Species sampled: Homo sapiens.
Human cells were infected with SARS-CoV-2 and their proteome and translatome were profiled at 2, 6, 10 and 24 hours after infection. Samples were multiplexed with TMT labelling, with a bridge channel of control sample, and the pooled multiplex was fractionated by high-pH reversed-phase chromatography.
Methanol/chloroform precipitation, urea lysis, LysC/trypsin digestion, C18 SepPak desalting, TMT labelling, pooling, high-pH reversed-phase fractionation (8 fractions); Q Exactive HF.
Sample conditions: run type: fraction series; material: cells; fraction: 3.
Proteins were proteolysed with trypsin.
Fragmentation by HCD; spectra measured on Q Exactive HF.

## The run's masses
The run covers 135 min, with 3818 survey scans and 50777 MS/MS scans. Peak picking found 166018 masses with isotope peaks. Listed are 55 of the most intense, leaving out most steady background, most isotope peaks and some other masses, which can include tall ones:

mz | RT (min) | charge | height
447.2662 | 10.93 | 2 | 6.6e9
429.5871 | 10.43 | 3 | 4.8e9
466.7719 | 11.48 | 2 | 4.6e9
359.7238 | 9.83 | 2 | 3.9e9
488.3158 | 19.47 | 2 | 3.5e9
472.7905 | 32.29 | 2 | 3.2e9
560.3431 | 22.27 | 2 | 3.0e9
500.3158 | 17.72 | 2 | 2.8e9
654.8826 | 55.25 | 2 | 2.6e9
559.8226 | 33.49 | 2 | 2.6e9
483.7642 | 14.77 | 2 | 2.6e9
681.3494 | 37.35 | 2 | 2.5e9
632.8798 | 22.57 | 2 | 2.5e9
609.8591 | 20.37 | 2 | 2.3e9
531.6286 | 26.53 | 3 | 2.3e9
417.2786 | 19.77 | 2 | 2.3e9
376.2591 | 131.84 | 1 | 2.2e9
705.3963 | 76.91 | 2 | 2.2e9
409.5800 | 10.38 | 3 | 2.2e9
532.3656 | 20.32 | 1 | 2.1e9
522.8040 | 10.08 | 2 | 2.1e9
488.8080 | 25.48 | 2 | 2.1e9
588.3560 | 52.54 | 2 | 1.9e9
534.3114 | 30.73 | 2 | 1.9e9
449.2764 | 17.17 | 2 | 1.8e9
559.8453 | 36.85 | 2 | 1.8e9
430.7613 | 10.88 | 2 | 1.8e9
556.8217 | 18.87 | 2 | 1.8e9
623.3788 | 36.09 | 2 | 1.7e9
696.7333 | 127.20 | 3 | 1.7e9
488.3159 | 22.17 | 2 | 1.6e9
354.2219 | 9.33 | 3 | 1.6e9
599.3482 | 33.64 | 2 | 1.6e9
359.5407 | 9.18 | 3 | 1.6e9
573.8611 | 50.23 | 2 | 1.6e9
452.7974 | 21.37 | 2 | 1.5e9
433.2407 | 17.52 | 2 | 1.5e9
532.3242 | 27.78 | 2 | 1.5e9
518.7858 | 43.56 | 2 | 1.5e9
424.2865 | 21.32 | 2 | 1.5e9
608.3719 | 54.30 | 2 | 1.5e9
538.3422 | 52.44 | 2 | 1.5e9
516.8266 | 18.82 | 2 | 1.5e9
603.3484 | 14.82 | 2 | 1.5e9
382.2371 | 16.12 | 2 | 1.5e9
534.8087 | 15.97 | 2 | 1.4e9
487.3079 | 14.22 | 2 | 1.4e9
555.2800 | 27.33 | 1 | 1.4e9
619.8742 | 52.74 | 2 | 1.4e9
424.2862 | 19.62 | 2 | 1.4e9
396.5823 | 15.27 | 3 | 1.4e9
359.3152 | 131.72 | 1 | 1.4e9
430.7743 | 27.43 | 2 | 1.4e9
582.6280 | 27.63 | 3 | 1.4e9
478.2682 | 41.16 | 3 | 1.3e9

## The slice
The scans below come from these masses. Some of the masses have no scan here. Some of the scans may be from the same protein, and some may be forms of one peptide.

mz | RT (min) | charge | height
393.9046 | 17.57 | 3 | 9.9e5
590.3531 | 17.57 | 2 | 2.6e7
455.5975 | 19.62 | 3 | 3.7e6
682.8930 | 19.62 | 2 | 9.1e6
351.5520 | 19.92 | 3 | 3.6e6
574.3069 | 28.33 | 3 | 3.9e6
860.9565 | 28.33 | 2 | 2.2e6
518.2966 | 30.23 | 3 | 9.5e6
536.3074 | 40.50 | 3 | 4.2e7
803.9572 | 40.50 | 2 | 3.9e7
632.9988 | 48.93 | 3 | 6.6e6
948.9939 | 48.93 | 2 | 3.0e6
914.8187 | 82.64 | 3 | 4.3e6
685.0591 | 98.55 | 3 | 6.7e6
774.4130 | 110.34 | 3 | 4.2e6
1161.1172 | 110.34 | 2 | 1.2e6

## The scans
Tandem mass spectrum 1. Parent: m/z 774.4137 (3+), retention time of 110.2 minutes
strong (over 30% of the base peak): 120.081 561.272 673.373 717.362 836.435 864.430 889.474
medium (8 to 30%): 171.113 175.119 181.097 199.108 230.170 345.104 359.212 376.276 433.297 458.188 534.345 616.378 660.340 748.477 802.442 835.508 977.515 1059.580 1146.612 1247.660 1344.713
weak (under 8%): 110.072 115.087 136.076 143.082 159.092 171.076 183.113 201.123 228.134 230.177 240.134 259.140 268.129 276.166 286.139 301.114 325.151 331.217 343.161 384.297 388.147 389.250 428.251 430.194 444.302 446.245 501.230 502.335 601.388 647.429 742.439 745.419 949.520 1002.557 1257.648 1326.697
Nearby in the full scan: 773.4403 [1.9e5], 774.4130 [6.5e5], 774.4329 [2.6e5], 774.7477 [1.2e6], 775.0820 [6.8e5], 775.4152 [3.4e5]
Candidate: [+229.1629]-ESDVGFIPTSGLSGENLITR
Probability correct: 0.99
Protein: HBS1-like protein (HBS1L, Q9Y450)
Identified fragments: 120.081 -> imm F | 171.113 -> internal-GL | 175.119 -> y1 | 181.097 -> internal-PT-H2O | 183.113 -> internal-LS-H2O | 199.108 -> internal-PT | 201.123 -> internal-LS | 228.134 -> internal-NL | 230.170 -> tag ion | 259.140 -> y2-NH3 | 268.129 -> internal-PTS-H2O | 276.166 -> y2 | 286.139 -> internal-PTS | 301.114 -> internal-GEN | 331.217 -> a1 | 343.161 -> internal-PTSG | 359.212 -> b1 | 388.147 -> internal-SGEN | 389.250 -> y3 | 446.245 -> b2 | 502.335 -> y4 | 561.272 -> b3 | 616.378 -> y5 | 660.340 -> b4 | 717.362 -> b5 | 745.419 -> y6 | 802.442 -> y7 | 836.435 -> a6 | 864.430 -> b6 | 889.474 -> y8 | 949.520 -> a7 | 977.515 -> b7 | 1002.557 -> y9 | 1059.580 -> y10 | 1146.612 -> y11 | 1247.660 -> y12 | 1326.697 -> y13-H2O | 1344.713 -> y13

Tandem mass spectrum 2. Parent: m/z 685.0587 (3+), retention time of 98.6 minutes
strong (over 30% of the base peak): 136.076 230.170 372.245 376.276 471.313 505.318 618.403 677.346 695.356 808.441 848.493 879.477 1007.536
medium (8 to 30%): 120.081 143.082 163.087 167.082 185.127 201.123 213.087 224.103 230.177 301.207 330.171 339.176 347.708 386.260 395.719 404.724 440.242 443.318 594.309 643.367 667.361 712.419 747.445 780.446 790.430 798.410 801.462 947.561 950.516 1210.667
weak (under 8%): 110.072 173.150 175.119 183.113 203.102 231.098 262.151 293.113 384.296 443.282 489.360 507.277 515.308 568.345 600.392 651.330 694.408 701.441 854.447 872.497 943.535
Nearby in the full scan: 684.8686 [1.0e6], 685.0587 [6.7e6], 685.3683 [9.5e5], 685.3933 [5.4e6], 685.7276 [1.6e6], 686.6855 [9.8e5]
Candidate: [+229.1629]-YGGSTIAAGVVTEIK[+229.1629]E
Probability correct: 0.99
Protein: HBS1-like protein (HBS1L, Q9Y450)
Identified fragments: 136.076 -> imm Y | 143.082 -> internal-AA | 183.113 -> internal-VT-H2O | 185.127 -> internal-IA | 201.123 -> internal-VT | 203.102 -> internal-TE-CO | 213.087 -> internal-TE-H2O | 230.170 -> tag ion | 231.098 -> internal-TE | 505.318 -> y2 | 507.277 -> b3 | 515.308 -> y7-NH3++ | 594.309 -> b4 | 600.392 -> y3-H2O | 618.403 -> y3 | 667.361 -> a5 | 677.346 -> b5-H2O | 695.356 -> b5 | 701.441 -> internal-TEIK[+229.1629] | 747.445 -> y4 | 780.446 -> a6 | 790.430 -> b6-H2O | 808.441 -> b6 | 848.493 -> y5 | 879.477 -> b7 | 947.561 -> y6 | 950.516 -> b8 | 1007.536 -> b9

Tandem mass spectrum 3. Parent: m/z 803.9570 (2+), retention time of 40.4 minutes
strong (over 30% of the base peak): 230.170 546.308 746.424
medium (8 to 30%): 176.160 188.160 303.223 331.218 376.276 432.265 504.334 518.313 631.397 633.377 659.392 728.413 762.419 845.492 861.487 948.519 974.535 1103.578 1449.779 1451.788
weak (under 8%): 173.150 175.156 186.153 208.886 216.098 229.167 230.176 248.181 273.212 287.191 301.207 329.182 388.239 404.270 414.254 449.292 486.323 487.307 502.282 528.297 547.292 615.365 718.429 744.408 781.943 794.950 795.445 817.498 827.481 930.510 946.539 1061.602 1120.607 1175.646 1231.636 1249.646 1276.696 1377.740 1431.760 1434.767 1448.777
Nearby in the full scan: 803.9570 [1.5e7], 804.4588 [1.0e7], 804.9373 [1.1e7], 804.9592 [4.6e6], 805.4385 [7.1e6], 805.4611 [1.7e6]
Candidate: [+229.1629]-TTNLSVEEQK[+229.1629]
Probability correct: 0.99
Protein: Polypeptide N-acetylgalactosaminyltransferase 3 (GALNT3, Q14435)
Identified fragments: 216.098 -> internal-TN | 230.170 -> tag ion | 303.223 -> a1 | 329.182 -> internal-TNL | 331.218 -> b1 | 376.276 -> y1 | 404.270 -> a2 | 414.254 -> b2-H2O | 432.265 -> b2 | 486.323 -> y2-H2O | 487.307 -> y2-NH3 | 504.334 -> y2 | 518.313 -> a3 | 528.297 -> b3-H2O | 546.308 -> b3 | 615.365 -> y3-H2O | 631.397 -> a4 | 633.377 -> y3 | 659.392 -> b4 | 718.429 -> a5 | 728.413 -> b5-H2O | 744.408 -> y4-H2O | 746.424 -> b5 | 762.419 -> y4 | 794.950 -> p-H2O++ | 795.445 -> p-NH3++ | 817.498 -> a6 | 827.481 -> b6-H2O | 845.492 -> b6 | 861.487 -> y5 | 930.510 -> y6-H2O | 946.539 -> a7 | 948.519 -> y6 | 974.535 -> b7 | 1061.602 -> y7 | 1103.578 -> b8 | 1175.646 -> y8 | 1231.636 -> b9 | 1276.696 -> y9

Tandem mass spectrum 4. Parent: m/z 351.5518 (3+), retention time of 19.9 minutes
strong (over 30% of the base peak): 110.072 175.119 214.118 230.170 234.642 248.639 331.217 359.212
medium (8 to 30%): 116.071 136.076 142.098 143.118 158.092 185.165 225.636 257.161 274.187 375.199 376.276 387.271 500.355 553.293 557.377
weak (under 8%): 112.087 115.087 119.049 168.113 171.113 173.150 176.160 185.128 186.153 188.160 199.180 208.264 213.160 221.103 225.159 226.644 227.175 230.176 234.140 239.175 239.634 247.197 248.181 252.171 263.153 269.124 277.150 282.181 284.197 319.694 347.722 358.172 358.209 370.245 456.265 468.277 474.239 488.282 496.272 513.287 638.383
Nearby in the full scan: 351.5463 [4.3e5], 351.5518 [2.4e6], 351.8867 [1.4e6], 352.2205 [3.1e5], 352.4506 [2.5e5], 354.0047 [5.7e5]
Candidate: [+229.1629]-EHGLLVR
Probability correct: 0.99
Protein: HBS1-like protein (HBS1L, Q9Y450)
Identified fragments: 110.072 -> imm H | 112.087 -> imm R-NH3 | 143.118 -> internal-GL-CO | 158.092 -> y1-NH3 | 171.113 -> internal-GL | 175.119 -> y1 | 185.165 -> internal-LV-CO | 199.180 -> internal-LL-CO | 213.160 -> internal-LV | 227.175 -> internal-LL | 230.170 -> tag ion | 239.634 -> b2-H2O++ | 248.639 -> b2++ | 257.161 -> y2-NH3 | 274.187 -> y2 | 277.150 -> b3++ | 284.197 -> internal-GLL | 331.217 -> a1 | 347.722 -> y6++ | 359.212 -> b1 | 370.245 -> y3-NH3 | 387.271 -> y3 | 468.277 -> a2 | 496.272 -> b2 | 500.355 -> y4 | 553.293 -> b3 | 557.377 -> y5

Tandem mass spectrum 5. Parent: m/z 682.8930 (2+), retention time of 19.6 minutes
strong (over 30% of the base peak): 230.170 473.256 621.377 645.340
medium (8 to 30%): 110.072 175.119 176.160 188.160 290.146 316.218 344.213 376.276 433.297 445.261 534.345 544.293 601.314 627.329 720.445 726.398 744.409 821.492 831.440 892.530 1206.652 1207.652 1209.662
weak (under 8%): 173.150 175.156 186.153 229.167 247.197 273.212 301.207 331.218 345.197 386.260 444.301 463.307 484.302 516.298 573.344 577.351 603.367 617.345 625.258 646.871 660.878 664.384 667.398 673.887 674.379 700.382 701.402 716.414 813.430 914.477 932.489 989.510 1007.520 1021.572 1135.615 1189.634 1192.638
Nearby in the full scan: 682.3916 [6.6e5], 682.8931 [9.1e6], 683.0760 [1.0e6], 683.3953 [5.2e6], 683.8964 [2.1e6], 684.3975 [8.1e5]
Candidate: [+229.1629]-NEATVSTGK[+229.1629]
Probability correct: 0.99
Protein: HBS1-like protein (HBS1L, Q9Y450)
Identified fragments: 230.170 -> tag ion | 316.218 -> a1 | 344.213 -> b1 | 376.276 -> y1 | 433.297 -> y2 | 445.261 -> a2 | 473.256 -> b2 | 516.298 -> a3 | 534.345 -> y3 | 544.293 -> b3 | 603.367 -> y4-H2O | 617.345 -> a4 | 621.377 -> y4 | 627.329 -> b4-H2O | 645.340 -> b4 | 673.887 -> p-H2O++ | 674.379 -> p-NH3++ | 716.414 -> a5 | 720.445 -> y5 | 726.398 -> b5-H2O | 744.409 -> b5 | 813.430 -> b6-H2O | 821.492 -> y6 | 831.440 -> b6 | 892.530 -> y7 | 914.477 -> b7-H2O | 932.489 -> b7 | 989.510 -> b8 | 1021.572 -> y8
Probable co-eluting peptide: [+229.1629]-TLEQSNSK[+229.1629], charge 2, m/z 682.89; its peaks: 444.301 -> b2 | 463.307 -> y2 | 573.344 -> b3 | 577.351 -> y3 | 664.384 -> y4 | 701.402 -> b4

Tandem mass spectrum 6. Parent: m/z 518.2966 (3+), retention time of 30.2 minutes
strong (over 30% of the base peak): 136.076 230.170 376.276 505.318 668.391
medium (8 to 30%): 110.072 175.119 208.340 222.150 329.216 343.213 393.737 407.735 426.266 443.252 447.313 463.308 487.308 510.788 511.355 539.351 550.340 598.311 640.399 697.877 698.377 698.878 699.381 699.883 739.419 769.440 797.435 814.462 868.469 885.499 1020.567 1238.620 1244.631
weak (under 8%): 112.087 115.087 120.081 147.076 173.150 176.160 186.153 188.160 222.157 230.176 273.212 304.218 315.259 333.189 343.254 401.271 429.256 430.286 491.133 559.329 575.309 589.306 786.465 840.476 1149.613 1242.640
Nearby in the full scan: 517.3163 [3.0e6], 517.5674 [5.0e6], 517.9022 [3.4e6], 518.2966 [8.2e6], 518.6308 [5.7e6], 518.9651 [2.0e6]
Candidate: [+229.1629]-GRLEEAYEK[+229.1629]
Probability correct: 0.99
Protein: Exocyst complex component 4 (EXOC4, Q96A65)
Identified fragments: 112.087 -> imm R-NH3 | 136.076 -> imm Y | 222.150 -> b2++ | 230.170 -> tag ion | 343.213 -> b4++ | 376.276 -> y1 | 407.735 -> b5++ | 426.266 -> b2-NH3 | 443.252 -> b6++ | 487.308 -> y2-H2O | 505.318 -> y2 | 539.351 -> b3-NH3 | 589.306 -> b8++ | 739.419 -> y4 | 786.465 -> a5 | 797.435 -> b5-NH3 | 814.462 -> b5 | 868.469 -> y5 | 885.499 -> b6

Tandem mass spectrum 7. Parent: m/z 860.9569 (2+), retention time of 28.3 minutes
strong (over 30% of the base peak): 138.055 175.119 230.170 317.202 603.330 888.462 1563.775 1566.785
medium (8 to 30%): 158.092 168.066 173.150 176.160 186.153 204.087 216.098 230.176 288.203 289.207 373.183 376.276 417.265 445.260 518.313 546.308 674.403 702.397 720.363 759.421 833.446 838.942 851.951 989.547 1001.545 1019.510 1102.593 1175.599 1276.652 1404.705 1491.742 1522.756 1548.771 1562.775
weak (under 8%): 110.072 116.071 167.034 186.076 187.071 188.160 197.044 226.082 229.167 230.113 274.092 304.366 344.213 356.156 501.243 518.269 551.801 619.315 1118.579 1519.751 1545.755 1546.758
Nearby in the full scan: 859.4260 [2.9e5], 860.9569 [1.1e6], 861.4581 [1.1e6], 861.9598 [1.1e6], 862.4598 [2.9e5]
Candidate: [+229.1629]-SQTGVGELTTQNTR
Probability correct: 0.99
Protein: Exocyst complex component 4 (EXOC4, Q96A65)
Identified fragments: 158.092 -> y1-NH3 | 175.119 -> y1 | 187.071 -> internal-GE | 216.098 -> internal-NT | 230.113 -> internal-QT | 230.170 -> tag ion | 289.207 -> a1 | 317.202 -> b1 | 373.183 -> y3-NH3 | 417.265 -> a2 | 445.260 -> b2 | 501.243 -> y4-NH3 | 518.269 -> y4 | 518.313 -> a3 | 546.308 -> b3 | 603.330 -> b4 | 619.315 -> y5 | 674.403 -> a5 | 702.397 -> b5 | 720.363 -> y6 | 759.421 -> b6 | 833.446 -> y7 | 851.951 -> p-H2O++ | 888.462 -> b7 | 1001.545 -> b8 | 1019.510 -> y9 | 1102.593 -> b9 | 1118.579 -> y10 | 1175.599 -> y11 | 1276.652 -> y12 | 1404.705 -> y13

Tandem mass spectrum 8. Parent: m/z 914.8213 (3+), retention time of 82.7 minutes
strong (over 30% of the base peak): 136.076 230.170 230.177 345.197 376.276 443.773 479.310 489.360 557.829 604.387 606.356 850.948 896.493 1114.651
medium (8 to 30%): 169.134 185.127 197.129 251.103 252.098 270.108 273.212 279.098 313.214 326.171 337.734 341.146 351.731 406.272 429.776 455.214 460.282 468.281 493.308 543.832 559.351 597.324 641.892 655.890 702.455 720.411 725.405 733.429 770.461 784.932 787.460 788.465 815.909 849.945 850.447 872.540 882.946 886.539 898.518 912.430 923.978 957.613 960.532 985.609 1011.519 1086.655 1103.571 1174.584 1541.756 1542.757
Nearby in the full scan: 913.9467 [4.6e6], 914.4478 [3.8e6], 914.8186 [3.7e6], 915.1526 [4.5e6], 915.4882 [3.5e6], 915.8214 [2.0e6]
Candidate: [+229.1629]-DK[+229.1629]PSVEPVEEYDYEDLK[+229.1629]
Probability correct: 0.99
Protein: HBS1-like protein (HBS1L, Q9Y450)
Identified fragments: 136.076 -> imm Y | 169.134 -> internal-PV-CO | 197.129 -> internal-PV | 230.170 -> tag ion | 251.103 -> internal-YD-CO | 279.098 -> internal-YD | 326.171 -> internal-VEP | 345.197 -> b1 | 351.731 -> b2++ | 376.276 -> y1 | 443.773 -> b4++ | 455.214 -> internal-EPVE | 489.360 -> y2 | 493.308 -> b5++ | 557.829 -> b6++ | 604.387 -> y3 | 606.356 -> b7++ | 655.890 -> b8++ | 702.455 -> b2 | 720.411 -> b9++ | 733.429 -> y4 | 784.932 -> b10++ | 886.539 -> b4 | 896.493 -> y5 | 923.978 -> b12++ | 957.613 -> a5 | 985.609 -> b5 | 1011.519 -> y6 | 1086.655 -> a6 | 1114.651 -> b6 | 1174.584 -> y7

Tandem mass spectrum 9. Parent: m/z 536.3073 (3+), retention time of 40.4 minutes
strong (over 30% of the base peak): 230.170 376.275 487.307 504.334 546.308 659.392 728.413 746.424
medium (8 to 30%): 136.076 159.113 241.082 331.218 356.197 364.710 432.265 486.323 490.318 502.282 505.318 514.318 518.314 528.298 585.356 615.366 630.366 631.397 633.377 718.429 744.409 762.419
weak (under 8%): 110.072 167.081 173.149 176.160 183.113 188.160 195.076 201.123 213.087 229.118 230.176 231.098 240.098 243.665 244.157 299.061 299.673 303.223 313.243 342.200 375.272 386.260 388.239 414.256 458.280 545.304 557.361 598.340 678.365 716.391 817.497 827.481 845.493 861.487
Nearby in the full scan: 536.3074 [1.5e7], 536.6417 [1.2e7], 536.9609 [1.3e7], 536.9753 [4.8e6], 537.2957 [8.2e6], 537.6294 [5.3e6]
The same neutral mass as scan 3, at another charge and at about the same time. The peaks in common include scan 3's b4, b5, b6, y1, y2, y3, y4 and y5.
Candidate: [+229.1629]-TTNLSVEEQK[+229.1629]
Probability correct: 0.99
Protein: Polypeptide N-acetylgalactosaminyltransferase 3 (GALNT3, Q14435)
Identified fragments: 183.113 -> internal-LS-H2O | 201.123 -> internal-LS | 229.118 -> internal-VE | 230.170 -> tag ion | 244.157 -> y2-NH3++ | 303.223 -> a1 | 331.218 -> b1 | 376.275 -> y1 | 414.256 -> b2-H2O | 432.265 -> b2 | 486.323 -> y2-H2O | 487.307 -> y2-NH3 | 504.334 -> y2 | 518.314 -> a3 | 528.298 -> b3-H2O | 546.308 -> b3 | 615.366 -> y3-H2O | 631.397 -> a4 | 633.377 -> y3 | 659.392 -> b4 | 718.429 -> a5 | 728.413 -> b5-H2O | 744.409 -> y4-H2O | 746.424 -> b5 | 762.419 -> y4 | 817.497 -> a6 | 827.481 -> b6-H2O | 845.493 -> b6 | 861.487 -> y5

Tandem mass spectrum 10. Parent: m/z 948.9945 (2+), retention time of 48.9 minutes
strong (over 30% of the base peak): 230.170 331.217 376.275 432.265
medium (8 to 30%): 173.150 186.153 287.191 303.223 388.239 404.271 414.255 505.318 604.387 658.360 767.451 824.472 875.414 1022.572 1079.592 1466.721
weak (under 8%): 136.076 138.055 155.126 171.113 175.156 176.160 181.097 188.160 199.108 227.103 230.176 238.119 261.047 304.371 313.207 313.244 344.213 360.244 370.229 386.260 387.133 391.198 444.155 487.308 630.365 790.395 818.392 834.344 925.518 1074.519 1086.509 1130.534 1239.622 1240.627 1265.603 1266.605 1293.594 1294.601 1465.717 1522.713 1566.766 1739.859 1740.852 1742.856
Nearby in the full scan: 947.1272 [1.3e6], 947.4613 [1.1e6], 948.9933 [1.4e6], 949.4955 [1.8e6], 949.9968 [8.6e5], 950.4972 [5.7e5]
Candidate: [+229.1629]-TTPEC[+57.0215]GPTGYVEK[+229.1629]
Probability correct: 0.99
Protein: Protein JTB (JTB, O76095)
Identified fragments: 136.076 -> imm Y | 171.113 -> internal-TP-CO | 181.097 -> internal-TP-H2O | 199.108 -> internal-TP | 227.103 -> internal-PE | 230.170 -> tag ion | 303.223 -> a1 | 331.217 -> b1 | 376.275 -> y1 | 387.133 -> internal-PEC[+57.0215] | 404.271 -> a2 | 414.255 -> b2-H2O | 432.265 -> b2 | 444.155 -> internal-PEC[+57.0215]G | 487.308 -> y2-H2O | 505.318 -> y2 | 604.387 -> y3 | 630.365 -> a4 | 658.360 -> b4 | 767.451 -> y4 | 790.395 -> a5 | 818.392 -> b5 | 824.472 -> y5 | 875.414 -> b6 | 925.518 -> y6 | 1022.572 -> y7 | 1079.592 -> y8 | 1130.534 -> b9 | 1239.622 -> y9 | 1240.627 -> y9 M+1 | 1265.603 -> a10 | 1266.605 -> a10 M+1 | 1293.594 -> b10 | 1294.601 -> b10 M+1 | 1465.717 -> y11 | 1466.721 -> y11 M+1 | 1566.766 -> y12

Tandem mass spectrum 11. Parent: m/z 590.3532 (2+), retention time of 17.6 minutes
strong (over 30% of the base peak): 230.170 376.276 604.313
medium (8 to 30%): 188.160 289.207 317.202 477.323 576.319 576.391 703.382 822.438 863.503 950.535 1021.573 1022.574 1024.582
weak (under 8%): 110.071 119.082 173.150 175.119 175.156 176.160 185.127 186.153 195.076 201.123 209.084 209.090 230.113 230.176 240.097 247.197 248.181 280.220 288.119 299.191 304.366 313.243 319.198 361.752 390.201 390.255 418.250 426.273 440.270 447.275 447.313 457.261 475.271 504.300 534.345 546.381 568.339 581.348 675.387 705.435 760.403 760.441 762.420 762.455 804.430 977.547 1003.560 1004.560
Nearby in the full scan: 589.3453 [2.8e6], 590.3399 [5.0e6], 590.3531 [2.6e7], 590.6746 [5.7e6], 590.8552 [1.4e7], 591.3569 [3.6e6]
Candidate: [+229.1629]-STGEVTK[+229.1629]
Probability correct: 0.99
Protein: HBS1-like protein (HBS1L, Q9Y450)
Identified fragments: 230.170 -> tag ion | 288.119 -> internal-TGE | 289.207 -> a1 | 317.202 -> b1 | 376.276 -> y1 | 390.255 -> a2 | 418.250 -> b2 | 447.275 -> a3 | 457.261 -> b3-H2O | 475.271 -> b3 | 477.323 -> y2 | 576.319 -> a4 | 576.391 -> y3 | 581.348 -> p-H2O++ | 604.313 -> b4 | 675.387 -> a5 | 703.382 -> b5 | 705.435 -> y4 | 762.455 -> y5 | 804.430 -> b6 | 863.503 -> y6

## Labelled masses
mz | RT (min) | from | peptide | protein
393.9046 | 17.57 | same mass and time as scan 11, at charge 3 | [+229.1629]-STGEVTK[+229.1629] | HBS1L
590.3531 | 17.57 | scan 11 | [+229.1629]-STGEVTK[+229.1629] | HBS1L
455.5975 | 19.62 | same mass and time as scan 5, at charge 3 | [+229.1629]-NEATVSTGK[+229.1629] | HBS1L
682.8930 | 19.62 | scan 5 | [+229.1629]-NEATVSTGK[+229.1629] | HBS1L
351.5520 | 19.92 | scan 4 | [+229.1629]-EHGLLVR | HBS1L
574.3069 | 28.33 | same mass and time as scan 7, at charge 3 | [+229.1629]-SQTGVGELTTQNTR | EXOC4
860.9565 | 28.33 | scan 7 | [+229.1629]-SQTGVGELTTQNTR | EXOC4
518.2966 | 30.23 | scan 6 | [+229.1629]-GRLEEAYEK[+229.1629] | EXOC4
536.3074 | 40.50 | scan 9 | [+229.1629]-TTNLSVEEQK[+229.1629] | GALNT3
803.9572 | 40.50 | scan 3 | [+229.1629]-TTNLSVEEQK[+229.1629] | GALNT3
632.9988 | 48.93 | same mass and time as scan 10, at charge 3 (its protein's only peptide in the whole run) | [+229.1629]-TTPEC[+57.0215]GPTGYVEK[+229.1629] | JTB (rests on one peptide)
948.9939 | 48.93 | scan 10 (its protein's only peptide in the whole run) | [+229.1629]-TTPEC[+57.0215]GPTGYVEK[+229.1629] | JTB (rests on one peptide)
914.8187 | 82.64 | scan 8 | [+229.1629]-DK[+229.1629]PSVEPVEEYDYEDLK[+229.1629] | HBS1L
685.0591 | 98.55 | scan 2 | [+229.1629]-YGGSTIAAGVVTEIK[+229.1629]E | HBS1L
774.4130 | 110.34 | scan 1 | [+229.1629]-ESDVGFIPTSGLSGENLITR | HBS1L
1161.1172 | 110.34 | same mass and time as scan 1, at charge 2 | [+229.1629]-ESDVGFIPTSGLSGENLITR | HBS1L

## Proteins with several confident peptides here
- Scans 1, 2, 4, 5, 8 and 11: 6 peptides of HBS1-like protein (HBS1L, Q9Y450). These scans cover residues 46-62, 132-140, 388-394, 436-455, 623-629 and 669-684 of its 684 residues.
- Scans 6 and 7: 2 peptides of Exocyst complex component 4 (EXOC4, Q96A65). These scans cover residues 45-53 and 935-948 of its 974 residues.